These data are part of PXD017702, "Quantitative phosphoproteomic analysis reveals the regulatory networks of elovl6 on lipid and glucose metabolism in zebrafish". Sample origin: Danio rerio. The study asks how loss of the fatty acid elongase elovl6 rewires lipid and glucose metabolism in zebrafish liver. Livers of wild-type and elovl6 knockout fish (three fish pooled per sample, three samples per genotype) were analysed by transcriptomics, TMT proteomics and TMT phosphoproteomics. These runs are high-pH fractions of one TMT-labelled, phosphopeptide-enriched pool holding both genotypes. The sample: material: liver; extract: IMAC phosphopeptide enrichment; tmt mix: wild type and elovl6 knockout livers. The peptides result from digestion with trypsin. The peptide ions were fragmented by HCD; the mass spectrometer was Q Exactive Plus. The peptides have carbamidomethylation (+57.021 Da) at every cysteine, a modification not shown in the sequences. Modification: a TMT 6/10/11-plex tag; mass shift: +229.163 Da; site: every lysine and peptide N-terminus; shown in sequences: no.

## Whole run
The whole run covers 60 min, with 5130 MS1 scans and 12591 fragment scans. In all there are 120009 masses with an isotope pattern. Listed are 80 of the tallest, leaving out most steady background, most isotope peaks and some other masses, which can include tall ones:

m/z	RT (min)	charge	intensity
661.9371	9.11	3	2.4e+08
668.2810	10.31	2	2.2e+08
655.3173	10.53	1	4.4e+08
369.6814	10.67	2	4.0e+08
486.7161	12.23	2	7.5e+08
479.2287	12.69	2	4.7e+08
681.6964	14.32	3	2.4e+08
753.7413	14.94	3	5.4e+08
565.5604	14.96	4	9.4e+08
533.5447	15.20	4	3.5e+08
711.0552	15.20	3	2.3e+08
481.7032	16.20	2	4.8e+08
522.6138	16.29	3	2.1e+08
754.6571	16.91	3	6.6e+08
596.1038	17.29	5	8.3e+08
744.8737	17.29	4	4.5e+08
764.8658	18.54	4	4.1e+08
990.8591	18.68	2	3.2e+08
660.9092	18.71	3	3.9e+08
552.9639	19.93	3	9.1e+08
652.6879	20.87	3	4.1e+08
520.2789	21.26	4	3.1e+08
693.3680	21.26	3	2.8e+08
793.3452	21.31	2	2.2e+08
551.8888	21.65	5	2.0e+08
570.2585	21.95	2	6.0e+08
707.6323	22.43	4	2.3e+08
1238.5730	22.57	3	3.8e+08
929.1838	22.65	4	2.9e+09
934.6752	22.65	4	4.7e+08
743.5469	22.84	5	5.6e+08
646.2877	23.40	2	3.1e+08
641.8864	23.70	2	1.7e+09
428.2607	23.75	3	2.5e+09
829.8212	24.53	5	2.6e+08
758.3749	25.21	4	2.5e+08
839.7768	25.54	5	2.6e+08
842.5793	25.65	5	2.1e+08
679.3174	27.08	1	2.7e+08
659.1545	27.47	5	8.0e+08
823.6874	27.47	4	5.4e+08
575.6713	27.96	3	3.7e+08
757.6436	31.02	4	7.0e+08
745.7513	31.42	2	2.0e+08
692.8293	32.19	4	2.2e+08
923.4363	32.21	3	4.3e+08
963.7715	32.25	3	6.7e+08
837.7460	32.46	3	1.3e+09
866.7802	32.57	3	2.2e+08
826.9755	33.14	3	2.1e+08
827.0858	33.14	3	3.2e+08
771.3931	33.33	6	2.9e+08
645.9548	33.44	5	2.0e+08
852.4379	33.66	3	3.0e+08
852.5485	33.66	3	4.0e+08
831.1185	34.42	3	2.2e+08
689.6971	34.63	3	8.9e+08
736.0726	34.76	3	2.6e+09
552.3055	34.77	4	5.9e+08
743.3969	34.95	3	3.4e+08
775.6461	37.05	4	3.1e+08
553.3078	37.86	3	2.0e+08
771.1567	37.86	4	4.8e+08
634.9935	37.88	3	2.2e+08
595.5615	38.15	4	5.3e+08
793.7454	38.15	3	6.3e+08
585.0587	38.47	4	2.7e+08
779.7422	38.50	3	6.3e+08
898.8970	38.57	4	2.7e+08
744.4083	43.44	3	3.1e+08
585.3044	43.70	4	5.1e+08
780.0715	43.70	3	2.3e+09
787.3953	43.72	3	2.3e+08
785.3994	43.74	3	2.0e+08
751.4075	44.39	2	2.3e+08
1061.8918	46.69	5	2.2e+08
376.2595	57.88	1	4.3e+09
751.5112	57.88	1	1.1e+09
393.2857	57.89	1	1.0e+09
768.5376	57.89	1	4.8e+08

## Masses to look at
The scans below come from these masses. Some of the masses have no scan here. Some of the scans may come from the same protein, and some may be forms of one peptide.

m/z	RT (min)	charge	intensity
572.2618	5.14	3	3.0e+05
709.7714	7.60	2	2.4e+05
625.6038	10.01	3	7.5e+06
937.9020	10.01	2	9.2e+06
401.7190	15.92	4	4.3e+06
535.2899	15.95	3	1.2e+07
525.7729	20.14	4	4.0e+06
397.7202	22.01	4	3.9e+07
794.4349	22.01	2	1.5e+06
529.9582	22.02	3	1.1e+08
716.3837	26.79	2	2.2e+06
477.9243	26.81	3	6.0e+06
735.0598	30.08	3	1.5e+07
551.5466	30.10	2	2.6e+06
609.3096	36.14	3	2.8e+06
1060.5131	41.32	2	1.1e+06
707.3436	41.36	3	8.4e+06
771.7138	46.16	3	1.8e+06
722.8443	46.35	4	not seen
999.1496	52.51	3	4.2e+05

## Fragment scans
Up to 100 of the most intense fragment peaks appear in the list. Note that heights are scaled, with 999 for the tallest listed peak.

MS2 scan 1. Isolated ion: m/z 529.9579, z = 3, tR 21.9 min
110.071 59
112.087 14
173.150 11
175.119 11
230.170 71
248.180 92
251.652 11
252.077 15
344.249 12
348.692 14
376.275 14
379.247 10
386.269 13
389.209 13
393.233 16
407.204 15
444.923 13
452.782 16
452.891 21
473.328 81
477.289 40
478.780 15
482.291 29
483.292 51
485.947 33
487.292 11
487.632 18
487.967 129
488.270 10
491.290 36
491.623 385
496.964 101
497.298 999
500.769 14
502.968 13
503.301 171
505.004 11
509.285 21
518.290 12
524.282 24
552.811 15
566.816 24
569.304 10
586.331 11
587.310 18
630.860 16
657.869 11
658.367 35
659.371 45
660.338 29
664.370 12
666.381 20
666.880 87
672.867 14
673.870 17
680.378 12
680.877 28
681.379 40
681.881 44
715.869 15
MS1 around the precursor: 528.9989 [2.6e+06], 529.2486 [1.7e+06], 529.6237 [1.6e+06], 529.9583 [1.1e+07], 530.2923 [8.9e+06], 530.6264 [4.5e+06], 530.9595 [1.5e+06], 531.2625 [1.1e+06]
Potential peptides:
#1 RMS(ph)FQRPK, probability 99%
From: Oxidation resistance protein 1 (oxr1a, A0A8M9PD70)
Fragment ions:
- 112.09: imm. R-NH3
- 230.17: intact tag
- 376.28: y1
- 379.25: y4²⁺
- 386.27: b1
- 452.78: y5²⁺
- 473.33: y2
- 487.29: y6-H3PO4²⁺
- 497.30: p-H3PO4³⁺
- 509.29: b6-H3PO4²⁺
- 524.28: p-NH3³⁺
- 552.81: y7-H3PO4²⁺
- 586.33: b3-H3PO4

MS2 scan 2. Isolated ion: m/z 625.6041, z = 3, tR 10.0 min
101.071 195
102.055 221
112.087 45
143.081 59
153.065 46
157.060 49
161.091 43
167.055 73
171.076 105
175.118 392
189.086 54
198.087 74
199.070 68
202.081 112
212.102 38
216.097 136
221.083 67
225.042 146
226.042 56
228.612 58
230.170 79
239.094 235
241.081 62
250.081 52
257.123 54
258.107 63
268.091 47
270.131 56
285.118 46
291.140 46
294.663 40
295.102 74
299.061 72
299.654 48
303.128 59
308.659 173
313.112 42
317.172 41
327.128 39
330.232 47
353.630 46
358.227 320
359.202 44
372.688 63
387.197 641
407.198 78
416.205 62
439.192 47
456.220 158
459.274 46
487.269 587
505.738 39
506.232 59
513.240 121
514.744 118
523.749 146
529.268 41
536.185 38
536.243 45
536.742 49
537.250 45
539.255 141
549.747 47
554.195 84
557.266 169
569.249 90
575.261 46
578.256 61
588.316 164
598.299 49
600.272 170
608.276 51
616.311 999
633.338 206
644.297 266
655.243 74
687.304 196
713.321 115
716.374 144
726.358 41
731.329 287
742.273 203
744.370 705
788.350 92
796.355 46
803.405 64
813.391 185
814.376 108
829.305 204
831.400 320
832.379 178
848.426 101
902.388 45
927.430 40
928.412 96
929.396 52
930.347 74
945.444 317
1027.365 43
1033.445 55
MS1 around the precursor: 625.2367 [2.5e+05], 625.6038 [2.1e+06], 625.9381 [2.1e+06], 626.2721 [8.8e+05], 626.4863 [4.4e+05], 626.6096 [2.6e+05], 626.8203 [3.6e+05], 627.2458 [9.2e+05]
Potential peptides:
#1 QEEQSNTSSTS(ph)PDR, probability 99%
From: Peroxisome proliferator-activated receptor delta (pparda, F8W3D2)
Fragment ions:
- 101.07: imm. Q
- 102.06: imm. E
- 112.09: imm. R-NH3
- 161.09: int TS-CO
- 171.08: int TS-H2O
- 175.12: y1
- 189.09: int TS
- 198.09: int QS-H2O
- 202.08: int SN
- 216.10: int QS
- 228.61: y4-H3PO4²⁺
- 230.17: intact tag
- 258.11: int EQ
- 285.12: int SNT-H2O
- 303.13: int SNT
- 330.23: a1
- 358.23: b1
- 387.20: y3
- 456.22: y4-H3PO4
- 459.27: a2
- 487.27: b2
- 536.19: y4-H2O
- 554.20: y4
- 557.27: y5-H3PO4
- 588.32: a3
- 598.30: b3-H2O
- 616.31: b3
- 644.30: y6-H3PO4
- 655.24: y5
- 716.37: a4
- 726.36: b4-H2O
- 731.33: y7-H3PO4
- 742.27: y6
- 744.37: b4
- 803.41: a5
- 813.39: b5-H2O
- 814.38: b5-NH3
- 829.31: y7
- 831.40: b5
- 832.38: y8-H3PO4
- 927.43: b6-H2O
- 928.41: b6-NH3
- 930.35: y8
- 945.44: b6
- 1027.37: y9-NH3
- 1033.45: y10-H3PO4

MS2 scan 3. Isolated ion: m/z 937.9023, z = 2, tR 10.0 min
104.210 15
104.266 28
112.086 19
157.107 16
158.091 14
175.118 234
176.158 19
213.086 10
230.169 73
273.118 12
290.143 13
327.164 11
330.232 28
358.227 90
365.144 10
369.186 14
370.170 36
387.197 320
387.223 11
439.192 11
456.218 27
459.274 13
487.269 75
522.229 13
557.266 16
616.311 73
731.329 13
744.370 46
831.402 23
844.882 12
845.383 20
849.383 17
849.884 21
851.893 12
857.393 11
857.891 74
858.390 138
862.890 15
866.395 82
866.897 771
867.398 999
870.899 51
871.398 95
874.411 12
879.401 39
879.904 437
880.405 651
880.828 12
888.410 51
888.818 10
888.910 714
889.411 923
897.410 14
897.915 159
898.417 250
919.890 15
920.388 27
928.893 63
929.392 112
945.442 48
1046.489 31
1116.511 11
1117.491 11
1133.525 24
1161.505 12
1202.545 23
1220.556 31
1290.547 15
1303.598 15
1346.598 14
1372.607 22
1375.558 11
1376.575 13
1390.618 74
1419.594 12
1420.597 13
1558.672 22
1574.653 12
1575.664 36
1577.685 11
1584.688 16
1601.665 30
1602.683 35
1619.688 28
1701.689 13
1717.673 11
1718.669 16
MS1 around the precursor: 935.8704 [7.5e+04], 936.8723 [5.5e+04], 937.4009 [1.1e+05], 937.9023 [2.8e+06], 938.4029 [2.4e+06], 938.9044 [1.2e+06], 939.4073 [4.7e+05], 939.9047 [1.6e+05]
The same neutral mass as scan 2, in a different charge state and at about the same time. The peaks in common include scan 2's b1, b2, b3, b4, b5, b6, y1 and y3.
Potential peptides:
#1 QEEQSNTSSTS(ph)PDR, probability 95%
From: Peroxisome proliferator-activated receptor delta (pparda, F8W3D2)
Fragment ions:
- 112.09: imm. R-NH3
- 157.11: y1-H2O
- 158.09: y1-NH3
- 175.12: y1
- 230.17: intact tag
- 273.12: y2-NH3
- 290.14: y2
- 330.23: a1
- 358.23: b1
- 369.19: y3-H2O
- 370.17: y3-NH3
- 387.20: y3
- 456.22: y4-H3PO4
- 459.27: a2
- 487.27: b2
- 557.27: y5-H3PO4
- 616.31: b3
- 731.33: y7-H3PO4
- 744.37: b4
- 831.40: b5
- 888.91: p-H3PO4²⁺
- 889.41: p-H3PO4²⁺ isotope
- 928.89: p-H2O²⁺
- 929.39: p-NH3²⁺
- 945.44: b6
- 1046.49: b7
- 1133.53: b8
- 1161.51: y11-H3PO4
- 1202.55: b9-H2O
- 1220.56: b9
- 1290.55: y12-H3PO4
- 1303.60: b10-H2O
- 1390.62: b11-H3PO4
- 1419.59: y13-H3PO4
- 1420.60: y13-H3PO4 isotope

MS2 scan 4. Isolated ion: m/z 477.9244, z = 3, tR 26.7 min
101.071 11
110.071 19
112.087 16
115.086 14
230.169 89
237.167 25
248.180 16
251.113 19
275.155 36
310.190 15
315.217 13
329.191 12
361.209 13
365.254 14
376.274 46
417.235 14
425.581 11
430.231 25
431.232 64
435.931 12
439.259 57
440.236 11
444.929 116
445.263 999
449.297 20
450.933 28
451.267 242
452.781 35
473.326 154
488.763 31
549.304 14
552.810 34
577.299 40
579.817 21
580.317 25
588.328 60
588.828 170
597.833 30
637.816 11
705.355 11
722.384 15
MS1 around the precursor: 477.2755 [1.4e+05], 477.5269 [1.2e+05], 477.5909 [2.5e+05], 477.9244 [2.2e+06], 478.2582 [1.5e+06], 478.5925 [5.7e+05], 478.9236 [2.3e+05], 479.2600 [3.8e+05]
Against scan 1, the neutral mass is about 156.10 Da lighter. Shared peaks include that scan's y1, y2 and y5²⁺.
Potential peptides:
#1 MS(ph)FQRPK, probability 99%
From: Oxidation resistance protein 1 (oxr1a, A0A8M9PD70)
Fragment ions:
- 101.07: imm. Q
- 112.09: imm. R-NH3
- 230.17: intact tag
- 237.17: y2²⁺
- 315.22: y3²⁺
- 361.21: b1
- 376.27: y1
- 430.23: b2-H3PO4
- 431.23: b5-H3PO4²⁺
- 445.26: p-H3PO4³⁺
- 452.78: y5²⁺
- 473.33: y2
- 577.30: b3-H3PO4
- 705.36: b4-H3PO4

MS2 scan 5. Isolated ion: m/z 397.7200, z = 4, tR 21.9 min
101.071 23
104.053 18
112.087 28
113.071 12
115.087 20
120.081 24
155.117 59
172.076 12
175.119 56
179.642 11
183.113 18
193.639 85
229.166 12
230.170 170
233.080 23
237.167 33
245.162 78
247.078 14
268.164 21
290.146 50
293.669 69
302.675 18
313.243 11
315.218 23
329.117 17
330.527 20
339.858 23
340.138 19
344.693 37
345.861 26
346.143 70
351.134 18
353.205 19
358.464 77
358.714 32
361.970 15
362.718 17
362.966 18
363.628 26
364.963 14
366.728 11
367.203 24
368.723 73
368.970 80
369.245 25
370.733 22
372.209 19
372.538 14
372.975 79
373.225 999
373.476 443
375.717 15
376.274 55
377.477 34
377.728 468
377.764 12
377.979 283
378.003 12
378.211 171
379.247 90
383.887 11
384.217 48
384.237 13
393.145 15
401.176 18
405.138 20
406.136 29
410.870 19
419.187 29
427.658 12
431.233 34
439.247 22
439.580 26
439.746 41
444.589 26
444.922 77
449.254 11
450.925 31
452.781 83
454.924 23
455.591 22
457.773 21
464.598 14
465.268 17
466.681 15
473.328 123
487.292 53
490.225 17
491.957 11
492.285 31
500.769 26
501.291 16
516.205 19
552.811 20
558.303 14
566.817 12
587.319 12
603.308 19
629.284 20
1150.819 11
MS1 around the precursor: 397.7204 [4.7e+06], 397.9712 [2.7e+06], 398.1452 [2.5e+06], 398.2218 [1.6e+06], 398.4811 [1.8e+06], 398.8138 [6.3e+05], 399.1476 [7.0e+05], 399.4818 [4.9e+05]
Same neutral mass as scan 1, in a different charge state and at about the same time. The peaks in common include that scan's y1, y2, y4²⁺ and y5²⁺.
Potential peptides:
#1 RMS(ph)FQRPK, probability 99%
From: Oxidation resistance protein 1 (oxr1a, A0A8M9PD70)
Fragment ions:
- 101.07: imm. Q
- 104.05: imm. M
- 112.09: imm. R-NH3
- 120.08: imm. F
- 193.64: b1²⁺
- 230.17: intact tag
- 237.17: y2²⁺
- 293.67: b3-H3PO4²⁺
- 315.22: y3²⁺
- 367.20: b4-H3PO4²⁺
- 370.73: y4-NH3²⁺
- 373.23: p-H3PO4⁴⁺
- 373.48: p-H3PO4⁴⁺ isotope
- 376.27: y1
- 379.25: y4²⁺
- 431.23: b5-H3PO4²⁺
- 452.78: y5²⁺
- 473.33: y2
- 487.29: y6-H3PO4²⁺
- 552.81: y7-H3PO4²⁺

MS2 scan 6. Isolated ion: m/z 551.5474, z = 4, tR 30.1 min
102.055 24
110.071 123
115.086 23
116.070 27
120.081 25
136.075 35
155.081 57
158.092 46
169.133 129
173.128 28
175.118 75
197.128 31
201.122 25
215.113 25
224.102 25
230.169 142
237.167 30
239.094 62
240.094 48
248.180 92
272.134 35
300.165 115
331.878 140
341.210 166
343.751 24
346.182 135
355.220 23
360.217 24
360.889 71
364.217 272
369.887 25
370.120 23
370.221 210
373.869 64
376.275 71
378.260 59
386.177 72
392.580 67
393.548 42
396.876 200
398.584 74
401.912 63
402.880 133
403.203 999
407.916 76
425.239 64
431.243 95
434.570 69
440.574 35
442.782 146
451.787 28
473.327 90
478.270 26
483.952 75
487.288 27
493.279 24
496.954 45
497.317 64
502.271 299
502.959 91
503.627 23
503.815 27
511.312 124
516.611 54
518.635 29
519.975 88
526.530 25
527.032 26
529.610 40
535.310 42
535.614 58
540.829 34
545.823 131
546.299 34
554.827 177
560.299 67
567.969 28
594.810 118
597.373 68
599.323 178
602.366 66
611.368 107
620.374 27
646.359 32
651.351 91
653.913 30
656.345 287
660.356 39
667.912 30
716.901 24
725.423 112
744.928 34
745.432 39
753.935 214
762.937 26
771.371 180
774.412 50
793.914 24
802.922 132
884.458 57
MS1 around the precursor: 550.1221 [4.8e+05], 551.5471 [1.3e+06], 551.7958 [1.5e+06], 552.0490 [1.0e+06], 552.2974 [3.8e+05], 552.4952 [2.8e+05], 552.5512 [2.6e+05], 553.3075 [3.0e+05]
Potential peptides:
#1 VKS(ph)EHSLLDGPVGGGGR, probability 99%
From: Erbin isoform X1 (erbin, A0A8M2B233)
Fragment ions:
- 102.06: imm. E
- 110.07: imm. H
- 155.08: int GP
- 158.09: y1-NH3
- 169.13: int PV-CO
- 173.13: int SL-CO
- 175.12: y1
- 197.13: int PV
- 201.12: int SL
- 215.11: y2-NH3
- 230.17: intact tag
- 272.13: y3-NH3
- 300.17: y7²⁺
- 343.75: b2²⁺
- 346.18: y4
- 373.87: b5³⁺
- 378.26: b3-H3PO4²⁺
- 386.18: y5-NH3
- 402.88: b6³⁺
- 403.20: y5
- 440.57: b7³⁺
- 442.78: b4-H3PO4²⁺
- 478.27: b8³⁺
- 502.27: y6
- 511.31: b5-H3PO4²⁺
- 516.61: b9³⁺
- 535.61: b10³⁺
- 554.83: b6-H3PO4²⁺
- 560.30: b5²⁺
- 567.97: b11³⁺
- 594.81: b6-H2O²⁺
- 599.32: y7
- 611.37: b7-H3PO4²⁺
- 651.35: b7-H2O²⁺
- 656.35: y8
- 660.36: b7²⁺
- 667.91: b8-H3PO4²⁺
- 716.90: b8²⁺
- 725.42: b9-H3PO4²⁺
- 753.94: b10-H3PO4²⁺
- 771.37: y9
- 774.41: b9²⁺
- 793.91: b10-H2O²⁺
- 802.92: b10²⁺
- 884.46: y10

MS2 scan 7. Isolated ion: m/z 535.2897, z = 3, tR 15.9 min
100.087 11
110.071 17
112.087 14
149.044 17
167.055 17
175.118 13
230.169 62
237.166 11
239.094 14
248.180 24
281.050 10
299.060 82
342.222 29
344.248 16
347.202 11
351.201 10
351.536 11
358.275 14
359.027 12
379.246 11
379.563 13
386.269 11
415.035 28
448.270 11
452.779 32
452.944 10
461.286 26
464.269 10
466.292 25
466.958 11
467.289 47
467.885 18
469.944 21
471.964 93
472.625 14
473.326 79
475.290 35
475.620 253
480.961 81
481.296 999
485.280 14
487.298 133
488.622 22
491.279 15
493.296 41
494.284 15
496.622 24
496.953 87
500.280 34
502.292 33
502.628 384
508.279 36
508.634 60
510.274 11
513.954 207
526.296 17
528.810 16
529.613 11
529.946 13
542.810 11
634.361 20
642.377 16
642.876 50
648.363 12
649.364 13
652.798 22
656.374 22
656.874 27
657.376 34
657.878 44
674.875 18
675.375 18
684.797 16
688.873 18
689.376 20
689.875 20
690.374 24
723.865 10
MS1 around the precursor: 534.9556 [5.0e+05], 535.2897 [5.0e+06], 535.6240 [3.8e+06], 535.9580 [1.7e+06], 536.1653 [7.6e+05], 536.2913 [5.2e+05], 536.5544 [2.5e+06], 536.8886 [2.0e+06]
Compared with scan 1, the neutral mass is about 16.00 Da heavier. The peaks in common include scan 1's b1, y2, y4²⁺ and y5²⁺.
Potential peptides:
#1 RM(ox)S(ph)FQRPK, probability 98%
From: Oxidation resistance protein 1 (oxr1a, A0A8M9PD70)
Fragment ions:
- 112.09: imm. R-NH3
- 230.17: intact tag
- 237.17: y2²⁺
- 358.28: a1
- 379.25: y4²⁺
- 386.27: b1
- 452.78: y5²⁺
- 473.33: y2
- 502.63: p-H3PO4³⁺
- 513.95: p-CH4SO³⁺
- 529.61: p-NH3³⁺
- 529.95: p-NH3³⁺ isotope

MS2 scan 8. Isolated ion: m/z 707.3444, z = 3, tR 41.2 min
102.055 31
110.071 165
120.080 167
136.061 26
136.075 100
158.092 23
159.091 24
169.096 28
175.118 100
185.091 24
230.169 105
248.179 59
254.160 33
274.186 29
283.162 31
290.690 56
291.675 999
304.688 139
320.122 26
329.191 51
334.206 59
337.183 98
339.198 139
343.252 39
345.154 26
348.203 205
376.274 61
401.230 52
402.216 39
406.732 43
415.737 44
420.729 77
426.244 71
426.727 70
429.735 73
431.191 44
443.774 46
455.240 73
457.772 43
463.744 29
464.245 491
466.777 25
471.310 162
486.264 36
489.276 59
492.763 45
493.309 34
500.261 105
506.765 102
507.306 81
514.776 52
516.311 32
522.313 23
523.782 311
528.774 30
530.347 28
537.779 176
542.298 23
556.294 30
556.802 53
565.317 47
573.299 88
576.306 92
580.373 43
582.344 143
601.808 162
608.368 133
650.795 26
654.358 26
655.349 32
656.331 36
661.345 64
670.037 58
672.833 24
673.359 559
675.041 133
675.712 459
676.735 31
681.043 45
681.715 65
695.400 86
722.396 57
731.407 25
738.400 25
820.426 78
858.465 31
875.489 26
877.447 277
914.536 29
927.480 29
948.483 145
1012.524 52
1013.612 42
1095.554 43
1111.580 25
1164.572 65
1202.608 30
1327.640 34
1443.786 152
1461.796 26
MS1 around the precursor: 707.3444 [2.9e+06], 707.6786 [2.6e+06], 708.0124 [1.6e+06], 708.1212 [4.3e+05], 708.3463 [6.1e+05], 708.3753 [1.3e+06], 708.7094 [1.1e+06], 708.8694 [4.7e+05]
Potential peptides:
#1 LQHSYS(ph)FAGFPSSGGLR, probability 99%
From: mRNA decay activator protein ZFP36 (zfp36l1a, F1RCP3)
Fragment ions:
- 110.07: imm. H
- 120.08: imm. F
- 136.08: imm. Y
- 158.09: y1-NH3
- 175.12: y1
- 185.09: int PS
- 230.17: intact tag
- 304.69: b3²⁺
- 337.18: y7²⁺
- 339.20: b4-H2O²⁺
- 343.25: b1
- 348.20: b4²⁺
- 420.73: b5-H2O²⁺
- 429.74: b5²⁺
- 464.25: b6-H3PO4²⁺
- 471.31: b2
- 489.28: y5
- 537.78: b7-H3PO4²⁺
- 573.30: b8-H3PO4²⁺
- 576.31: y6
- 580.37: a3
- 601.81: b9-H3PO4²⁺
- 608.37: b3
- 650.80: b9²⁺
- 655.35: y7-H2O
- 656.33: y7-NH3
- 673.36: y7
- 695.40: b4
- 820.43: y8
- 858.47: b5
- 877.45: y9
- 927.48: b6-H3PO4
- 948.48: y10
- 1095.55: y11
- 1164.57: y12-H3PO4
- 1202.61: b9-H3PO4
- 1327.64: y13-H3PO4

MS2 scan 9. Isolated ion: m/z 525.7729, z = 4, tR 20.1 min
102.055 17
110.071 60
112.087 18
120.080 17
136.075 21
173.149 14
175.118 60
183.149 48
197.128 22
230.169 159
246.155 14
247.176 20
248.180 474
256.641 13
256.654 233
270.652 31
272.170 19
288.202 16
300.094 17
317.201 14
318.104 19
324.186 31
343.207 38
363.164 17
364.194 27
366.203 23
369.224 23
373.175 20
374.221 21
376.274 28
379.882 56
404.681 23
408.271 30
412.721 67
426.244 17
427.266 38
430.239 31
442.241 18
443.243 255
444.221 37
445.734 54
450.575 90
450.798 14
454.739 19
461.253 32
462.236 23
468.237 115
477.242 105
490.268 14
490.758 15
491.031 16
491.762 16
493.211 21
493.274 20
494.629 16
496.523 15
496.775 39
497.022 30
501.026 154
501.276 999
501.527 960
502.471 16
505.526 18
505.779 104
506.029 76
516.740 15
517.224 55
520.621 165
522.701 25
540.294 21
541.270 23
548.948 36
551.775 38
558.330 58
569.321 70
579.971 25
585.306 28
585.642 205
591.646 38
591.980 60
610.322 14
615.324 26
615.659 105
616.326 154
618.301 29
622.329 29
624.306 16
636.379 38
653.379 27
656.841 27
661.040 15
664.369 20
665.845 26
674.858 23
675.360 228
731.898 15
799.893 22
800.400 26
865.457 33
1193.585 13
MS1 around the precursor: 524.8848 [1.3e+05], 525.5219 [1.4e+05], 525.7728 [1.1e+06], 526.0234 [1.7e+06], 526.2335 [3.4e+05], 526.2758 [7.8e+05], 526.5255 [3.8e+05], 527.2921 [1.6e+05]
Potential peptides: unknown

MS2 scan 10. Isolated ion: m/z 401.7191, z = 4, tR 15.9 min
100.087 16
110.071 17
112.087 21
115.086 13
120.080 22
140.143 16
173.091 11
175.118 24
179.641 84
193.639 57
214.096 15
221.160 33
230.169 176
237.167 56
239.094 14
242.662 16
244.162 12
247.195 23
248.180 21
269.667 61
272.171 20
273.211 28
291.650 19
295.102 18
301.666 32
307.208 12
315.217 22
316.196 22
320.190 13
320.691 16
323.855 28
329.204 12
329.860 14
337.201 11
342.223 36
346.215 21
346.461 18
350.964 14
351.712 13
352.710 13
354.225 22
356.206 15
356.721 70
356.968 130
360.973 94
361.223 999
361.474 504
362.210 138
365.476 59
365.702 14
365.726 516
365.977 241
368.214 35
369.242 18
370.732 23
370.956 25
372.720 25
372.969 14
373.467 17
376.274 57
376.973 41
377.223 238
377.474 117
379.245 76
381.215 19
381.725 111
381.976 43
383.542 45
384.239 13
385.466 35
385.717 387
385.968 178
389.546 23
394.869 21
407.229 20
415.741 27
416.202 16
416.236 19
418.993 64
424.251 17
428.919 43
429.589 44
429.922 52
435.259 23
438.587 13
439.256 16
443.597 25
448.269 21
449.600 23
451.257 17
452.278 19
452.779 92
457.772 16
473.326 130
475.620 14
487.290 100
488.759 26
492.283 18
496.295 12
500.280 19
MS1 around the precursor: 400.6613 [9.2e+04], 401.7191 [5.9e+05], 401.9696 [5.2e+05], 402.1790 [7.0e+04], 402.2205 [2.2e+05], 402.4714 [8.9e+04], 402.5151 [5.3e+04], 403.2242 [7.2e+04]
The same neutral mass as scan 7, in a different charge state and at about the same time. Recurring here: scan 7's y2, y2²⁺, y4²⁺ and y5²⁺.
Potential peptides:
#1 RM(ox)S(ph)FQRPK, probability 90%
From: Oxidation resistance protein 1 (oxr1a, A0A8M9PD70)
Fragment ions:
- 112.09: imm. R-NH3
- 120.08: imm. F
- 193.64: b1²⁺
- 230.17: intact tag
- 237.17: y2²⁺
- 301.67: b3-H3PO4²⁺
- 315.22: y3²⁺
- 370.73: y4-NH3²⁺
- 376.27: y1
- 377.22: p-H3PO4⁴⁺
- 377.47: p-H3PO4⁴⁺ isotope
- 379.25: y4²⁺
- 385.72: p-CH4SO⁴⁺
- 385.97: p-CH4SO⁴⁺ isotope
- 452.78: y5²⁺
- 473.33: y2
- 487.29: y6-H3PO4²⁺

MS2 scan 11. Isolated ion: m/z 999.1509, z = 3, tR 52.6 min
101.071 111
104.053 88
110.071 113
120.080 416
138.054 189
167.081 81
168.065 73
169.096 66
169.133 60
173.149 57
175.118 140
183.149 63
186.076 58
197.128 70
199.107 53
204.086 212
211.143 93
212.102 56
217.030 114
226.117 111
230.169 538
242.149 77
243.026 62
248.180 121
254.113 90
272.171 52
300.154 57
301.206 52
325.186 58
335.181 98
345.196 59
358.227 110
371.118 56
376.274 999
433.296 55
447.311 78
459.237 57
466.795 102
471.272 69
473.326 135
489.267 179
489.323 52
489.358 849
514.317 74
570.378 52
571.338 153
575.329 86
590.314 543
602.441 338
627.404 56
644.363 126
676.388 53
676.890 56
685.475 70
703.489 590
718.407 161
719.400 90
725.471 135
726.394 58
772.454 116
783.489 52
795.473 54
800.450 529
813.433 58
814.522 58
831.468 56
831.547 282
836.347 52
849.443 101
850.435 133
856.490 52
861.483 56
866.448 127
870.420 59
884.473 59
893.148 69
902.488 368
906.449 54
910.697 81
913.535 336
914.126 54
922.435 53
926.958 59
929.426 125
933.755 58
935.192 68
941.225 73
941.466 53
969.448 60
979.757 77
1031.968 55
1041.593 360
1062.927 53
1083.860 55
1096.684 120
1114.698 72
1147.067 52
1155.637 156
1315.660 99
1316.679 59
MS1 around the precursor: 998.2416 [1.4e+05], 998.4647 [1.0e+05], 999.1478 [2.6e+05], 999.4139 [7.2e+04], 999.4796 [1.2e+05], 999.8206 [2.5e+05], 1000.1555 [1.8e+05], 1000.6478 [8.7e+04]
Potential peptides:
#1 QMTPLLQNCN(deam)GS(ph)ET(ph)SLQTILK, probability 40%
#2 QMTPLLQNCNGS(ph)ETS(ph)LQTILK via the M+1 peak, probability 30%
#3 QMTPLLQNCNGS(ph)ET(ph)SLQTILK via the M+1 peak, probability 20%
From: Erbin isoform X1 (erbin, A0A8M2B233)
Fragment ions (first sequence):
- 101.07: imm. Q
- 104.05: imm. M
- 183.15: int PL-CO
- 199.11: int TP
- 211.14: int PL
- 230.17: intact tag
- 242.15: int LQ
- 358.23: b1
- 376.27: y1
- 489.27: b2
- 489.36: y2
- 590.31: b3
- 602.44: y3
- 685.48: y4-H2O
- 703.49: y4
- 772.45: a5
- 800.45: b5
- 814.52: y5-NH3
- 831.55: y5
- 913.54: b6
- 1041.59: b7
- 1114.70: y8-H3PO4
- 1155.64: b8
- 1315.66: b9

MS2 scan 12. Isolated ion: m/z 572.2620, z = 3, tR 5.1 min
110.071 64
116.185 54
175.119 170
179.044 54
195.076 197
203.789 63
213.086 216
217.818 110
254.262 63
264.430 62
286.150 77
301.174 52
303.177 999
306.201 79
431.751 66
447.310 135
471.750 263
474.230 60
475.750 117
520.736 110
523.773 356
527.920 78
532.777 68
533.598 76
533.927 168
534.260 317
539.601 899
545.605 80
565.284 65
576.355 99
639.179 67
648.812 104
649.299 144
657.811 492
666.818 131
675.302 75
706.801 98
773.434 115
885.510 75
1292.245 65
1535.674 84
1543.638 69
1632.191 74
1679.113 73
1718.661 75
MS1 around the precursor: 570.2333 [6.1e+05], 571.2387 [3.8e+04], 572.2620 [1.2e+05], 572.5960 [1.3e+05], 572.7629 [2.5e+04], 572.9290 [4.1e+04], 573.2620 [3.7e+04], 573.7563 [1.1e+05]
Potential peptides:
#1 RRS(ph)SEDGEADQR, probability 80%
#2 RRSS(ph)EDGEADQR, probability 10%
The site of the modification is ambiguous.
From: DNA-directed RNA polymerase III subunit RPC3 (polr3c, Q7ZUX1)
Fragment ions (first sequence):
- 175.12: y1
- 286.15: y2-NH3
- 303.18: y2
- 306.20: b3-H3PO4²⁺
- 471.75: b6-H3PO4²⁺
- 520.74: b6²⁺
- 539.60: p-H3PO4³⁺
- 657.81: b10-H3PO4²⁺
- 675.30: y6
- 706.80: b10²⁺

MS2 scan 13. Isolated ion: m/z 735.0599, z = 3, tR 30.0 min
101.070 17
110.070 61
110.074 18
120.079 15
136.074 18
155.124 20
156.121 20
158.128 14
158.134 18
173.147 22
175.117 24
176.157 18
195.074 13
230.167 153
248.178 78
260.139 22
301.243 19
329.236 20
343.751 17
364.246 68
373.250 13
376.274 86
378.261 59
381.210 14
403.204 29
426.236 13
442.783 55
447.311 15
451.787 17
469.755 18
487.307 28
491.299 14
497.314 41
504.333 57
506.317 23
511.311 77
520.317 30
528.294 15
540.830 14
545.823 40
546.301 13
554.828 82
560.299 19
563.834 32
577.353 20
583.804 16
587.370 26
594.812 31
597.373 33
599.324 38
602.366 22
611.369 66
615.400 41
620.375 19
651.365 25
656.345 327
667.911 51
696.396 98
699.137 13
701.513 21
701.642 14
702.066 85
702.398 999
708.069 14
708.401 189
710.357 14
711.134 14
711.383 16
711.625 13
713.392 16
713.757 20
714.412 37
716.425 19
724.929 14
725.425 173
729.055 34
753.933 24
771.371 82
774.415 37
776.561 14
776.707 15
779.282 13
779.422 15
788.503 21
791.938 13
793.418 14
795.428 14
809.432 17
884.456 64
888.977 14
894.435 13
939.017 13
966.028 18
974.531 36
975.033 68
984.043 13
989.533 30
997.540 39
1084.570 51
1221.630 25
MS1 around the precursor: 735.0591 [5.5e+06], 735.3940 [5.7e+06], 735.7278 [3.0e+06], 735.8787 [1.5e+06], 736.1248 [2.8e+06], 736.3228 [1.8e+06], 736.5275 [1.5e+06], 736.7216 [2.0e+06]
Same neutral mass as scan 6, at another charge and at about the same time. The peaks in common include that scan's b5²⁺, b9²⁺, y1, y5, y7, y8, y9 and y10.
Potential peptides:
#1 VKS(ph)EHSLLDGPVGGGGR, probability 99%
From: Erbin isoform X1 (erbin, A0A8M2B233)
Fragment ions:
- 110.07: imm. H
- 175.12: y1
- 230.17: intact tag
- 301.24: a1
- 329.24: b1
- 343.75: b2²⁺
- 378.26: b3-H3PO4²⁺
- 403.20: y5
- 442.78: b4-H3PO4²⁺
- 511.31: b5-H3PO4²⁺
- 554.83: b6-H3PO4²⁺
- 560.30: b5²⁺
- 594.81: b6-H2O²⁺
- 599.32: y7
- 611.37: b7-H3PO4²⁺
- 656.35: y8
- 667.91: b8-H3PO4²⁺
- 702.40: p-H3PO4³⁺
- 725.43: b9-H3PO4²⁺
- 729.06: p-H2O³⁺
- 753.93: b10-H3PO4²⁺
- 771.37: y9
- 774.42: b9²⁺
- 884.46: y10
- 888.98: y16-H3PO4²⁺
- 997.54: y11
- 1084.57: y12
- 1221.63: y13

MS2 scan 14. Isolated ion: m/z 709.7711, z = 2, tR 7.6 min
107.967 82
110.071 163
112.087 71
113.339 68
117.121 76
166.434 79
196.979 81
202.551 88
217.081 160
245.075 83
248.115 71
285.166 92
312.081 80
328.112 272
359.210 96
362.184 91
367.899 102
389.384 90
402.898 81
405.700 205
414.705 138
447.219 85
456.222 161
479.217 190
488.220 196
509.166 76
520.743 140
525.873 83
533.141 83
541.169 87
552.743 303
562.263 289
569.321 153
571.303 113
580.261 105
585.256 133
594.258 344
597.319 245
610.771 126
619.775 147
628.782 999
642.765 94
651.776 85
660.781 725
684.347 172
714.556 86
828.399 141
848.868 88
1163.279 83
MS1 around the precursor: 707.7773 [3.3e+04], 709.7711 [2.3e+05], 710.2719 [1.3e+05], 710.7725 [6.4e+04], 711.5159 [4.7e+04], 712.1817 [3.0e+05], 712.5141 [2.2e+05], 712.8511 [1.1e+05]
Potential peptides:
#1 ETHSGSM(ox)ET(ph)D, probability 99%
From: Signal recognition particle 9 kDa protein (srp9, Q7ZW94)
Fragment ions:
- 110.07: imm. H
- 217.08: y2-H3PO4
- 359.21: b1
- 362.18: b5-H2O²⁺
- 405.70: b6-H2O²⁺
- 414.71: b6²⁺
- 479.22: b7-H2O²⁺
- 488.22: b7²⁺
- 552.74: b8²⁺
- 569.32: a3
- 594.26: b9-H3PO4²⁺
- 597.32: b3
- 660.78: p-H3PO4²⁺
- 684.35: b4
- 828.40: b6

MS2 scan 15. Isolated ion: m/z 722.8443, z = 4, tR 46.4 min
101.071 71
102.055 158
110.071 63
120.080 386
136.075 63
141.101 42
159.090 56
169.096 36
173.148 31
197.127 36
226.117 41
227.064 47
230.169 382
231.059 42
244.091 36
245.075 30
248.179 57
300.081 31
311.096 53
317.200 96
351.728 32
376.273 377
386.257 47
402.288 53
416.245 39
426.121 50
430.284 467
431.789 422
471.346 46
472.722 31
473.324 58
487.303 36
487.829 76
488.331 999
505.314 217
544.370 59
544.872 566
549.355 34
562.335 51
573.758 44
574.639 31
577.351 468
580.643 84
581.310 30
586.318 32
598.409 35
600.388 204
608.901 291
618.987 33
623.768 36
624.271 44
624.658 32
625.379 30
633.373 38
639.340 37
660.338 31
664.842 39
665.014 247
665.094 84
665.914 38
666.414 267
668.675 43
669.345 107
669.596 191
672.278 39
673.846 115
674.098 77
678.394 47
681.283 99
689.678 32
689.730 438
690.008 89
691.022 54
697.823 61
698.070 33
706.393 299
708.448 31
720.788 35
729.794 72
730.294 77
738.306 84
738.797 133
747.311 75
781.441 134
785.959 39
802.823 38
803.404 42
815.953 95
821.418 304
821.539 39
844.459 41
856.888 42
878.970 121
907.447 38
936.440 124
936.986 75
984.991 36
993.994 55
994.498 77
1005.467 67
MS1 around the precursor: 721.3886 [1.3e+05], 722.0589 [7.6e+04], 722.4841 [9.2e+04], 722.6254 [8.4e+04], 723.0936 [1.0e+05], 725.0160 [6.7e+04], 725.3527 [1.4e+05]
Potential peptides:
#1 SLFEDDS(ph)GS(ph)DDDQILKEK, probability 99%
From: Nucleolar protein 8 (nol8, A0A8M2BLC0)
Fragment ions:
- 101.07: imm. Q
- 102.06: imm. E
- 120.08: imm. F
- 227.06: int ED-H2O
- 230.17: intact tag
- 231.06: int DD
- 244.09: int DQ
- 245.08: int ED
- 317.20: b1
- 376.27: y1
- 402.29: a2
- 430.28: b2
- 431.79: y3²⁺
- 471.35: int LK
- 487.30: y2-H2O
- 488.33: y4²⁺
- 505.31: y2
- 544.87: y5²⁺
- 549.36: a3
- 577.35: b3
- 600.39: y6-NH3²⁺
- 608.90: y6²⁺
- 666.41: y7²⁺
- 678.39: a4
- 706.39: b4
- 781.44: y9²⁺
- 803.40: b5-H2O
- 815.95: y10-H3PO4²⁺
- 821.42: b5
- 844.46: y11-H3PO4²⁺
- 936.44: b6
- 1005.47: b7-H3PO4

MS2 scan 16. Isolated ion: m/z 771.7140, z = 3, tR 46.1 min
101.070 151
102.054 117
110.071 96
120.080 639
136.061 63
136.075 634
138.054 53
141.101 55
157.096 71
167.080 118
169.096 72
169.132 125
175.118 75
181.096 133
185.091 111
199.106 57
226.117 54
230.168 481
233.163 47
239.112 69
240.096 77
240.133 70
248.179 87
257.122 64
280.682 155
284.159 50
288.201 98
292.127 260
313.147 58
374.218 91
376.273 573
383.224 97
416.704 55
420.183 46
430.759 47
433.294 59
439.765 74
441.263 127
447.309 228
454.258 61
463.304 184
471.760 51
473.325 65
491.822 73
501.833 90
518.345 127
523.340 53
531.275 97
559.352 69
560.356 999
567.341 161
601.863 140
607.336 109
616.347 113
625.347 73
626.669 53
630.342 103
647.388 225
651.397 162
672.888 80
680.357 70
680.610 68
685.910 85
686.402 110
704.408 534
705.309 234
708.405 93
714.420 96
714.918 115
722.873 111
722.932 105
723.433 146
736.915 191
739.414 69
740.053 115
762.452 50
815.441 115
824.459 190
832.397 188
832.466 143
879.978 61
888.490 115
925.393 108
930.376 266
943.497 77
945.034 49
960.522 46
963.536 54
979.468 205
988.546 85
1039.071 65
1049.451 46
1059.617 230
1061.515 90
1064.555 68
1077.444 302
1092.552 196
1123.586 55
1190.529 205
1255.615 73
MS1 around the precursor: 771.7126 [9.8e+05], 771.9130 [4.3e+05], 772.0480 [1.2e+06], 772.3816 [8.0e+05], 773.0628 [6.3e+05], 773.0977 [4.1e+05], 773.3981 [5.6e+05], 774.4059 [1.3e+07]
Potential peptides:
#1 TMS(ph)VSDFIYQQGSPSK, probability 65%
#2 TMSVS(ph)DFIYQQGSPSK, probability 20%
#3 T(ph)MSVSDFIYQQGSPSK, probability 15%
The site of the modification is ambiguous.
From: Erbin isoform X1 (erbin, A0A8M2B233)
Fragment ions (first sequence):
- 101.07: imm. Q
- 120.08: imm. F
- 136.08: imm. Y
- 157.10: int SP-CO
- 167.08: int SP-H2O
- 185.09: int SP
- 230.17: intact tag
- 257.12: int QQ
- 280.68: y3²⁺
- 292.13: int YQ
- 376.27: y1
- 420.18: int YQQ
- 463.30: y2
- 471.76: y7-H2O²⁺
- 531.28: b3-H3PO4
- 560.36: y3
- 630.34: b4-H3PO4
- 647.39: y4
- 686.40: y5-H2O
- 704.41: y5
- 815.44: y6-NH3
- 832.40: b6-H3PO4
- 832.47: y6
- 930.38: b6
- 943.50: y7-NH3
- 960.52: y7
- 979.47: b7-H3PO4
- 1049.45: a7
- 1077.44: b7
- 1092.55: b8-H3PO4
- 1123.59: y8
- 1190.53: b8
- 1255.62: b9-H3PO4

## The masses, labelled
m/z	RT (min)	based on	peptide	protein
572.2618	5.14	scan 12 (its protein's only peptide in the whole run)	RRS(ph)SEDGEADQR (site uncertain)	polr3c (rests on one peptide)
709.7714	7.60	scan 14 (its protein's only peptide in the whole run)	ETHSGSM(ox)ET(ph)D	srp9 (rests on one peptide)
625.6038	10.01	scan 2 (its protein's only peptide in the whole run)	QEEQSNTSSTS(ph)PDR	pparda (rests on one peptide)
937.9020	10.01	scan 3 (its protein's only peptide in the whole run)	QEEQSNTSSTS(ph)PDR	pparda (rests on one peptide)
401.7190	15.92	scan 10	RM(ox)S(ph)FQRPK	oxr1a
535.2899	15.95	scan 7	RM(ox)S(ph)FQRPK	oxr1a
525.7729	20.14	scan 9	not assigned	-
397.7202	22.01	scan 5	RMS(ph)FQRPK	oxr1a
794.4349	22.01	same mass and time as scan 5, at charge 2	RMS(ph)FQRPK	oxr1a
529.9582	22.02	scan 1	RMS(ph)FQRPK	oxr1a
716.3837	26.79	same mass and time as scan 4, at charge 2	MS(ph)FQRPK	oxr1a
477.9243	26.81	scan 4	MS(ph)FQRPK	oxr1a
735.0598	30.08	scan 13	VKS(ph)EHSLLDGPVGGGGR	erbin
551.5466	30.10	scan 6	VKS(ph)EHSLLDGPVGGGGR	erbin
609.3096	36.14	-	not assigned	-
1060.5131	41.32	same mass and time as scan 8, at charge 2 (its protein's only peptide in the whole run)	LQHSYS(ph)FAGFPSSGGLR	zfp36l1a (rests on one peptide)
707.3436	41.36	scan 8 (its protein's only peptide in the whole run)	LQHSYS(ph)FAGFPSSGGLR	zfp36l1a (rests on one peptide)
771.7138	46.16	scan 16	TMS(ph)VSDFIYQQGSPSK (site uncertain)	erbin
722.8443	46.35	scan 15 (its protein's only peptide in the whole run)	SLFEDDS(ph)GS(ph)DDDQILKEK	nol8 (rests on one peptide)
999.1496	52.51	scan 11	QMTPLLQNCN(deam)GS(ph)ET(ph)SLQTILK (modification uncertain)	erbin

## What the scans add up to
- Scans 1, 4, 5, 7 and 10: 2 peptides of Oxidation resistance protein 1 (oxr1a, A0A8M9PD70). These scans cover residues 88-95 of its 804 residues.
- Scans 6, 11, 13 and 16: 3 peptides of Erbin isoform X1 (erbin, A0A8M2B233). These scans cover residues 715-735, 1134-1149 and 1155-1171 of its 1392 residues.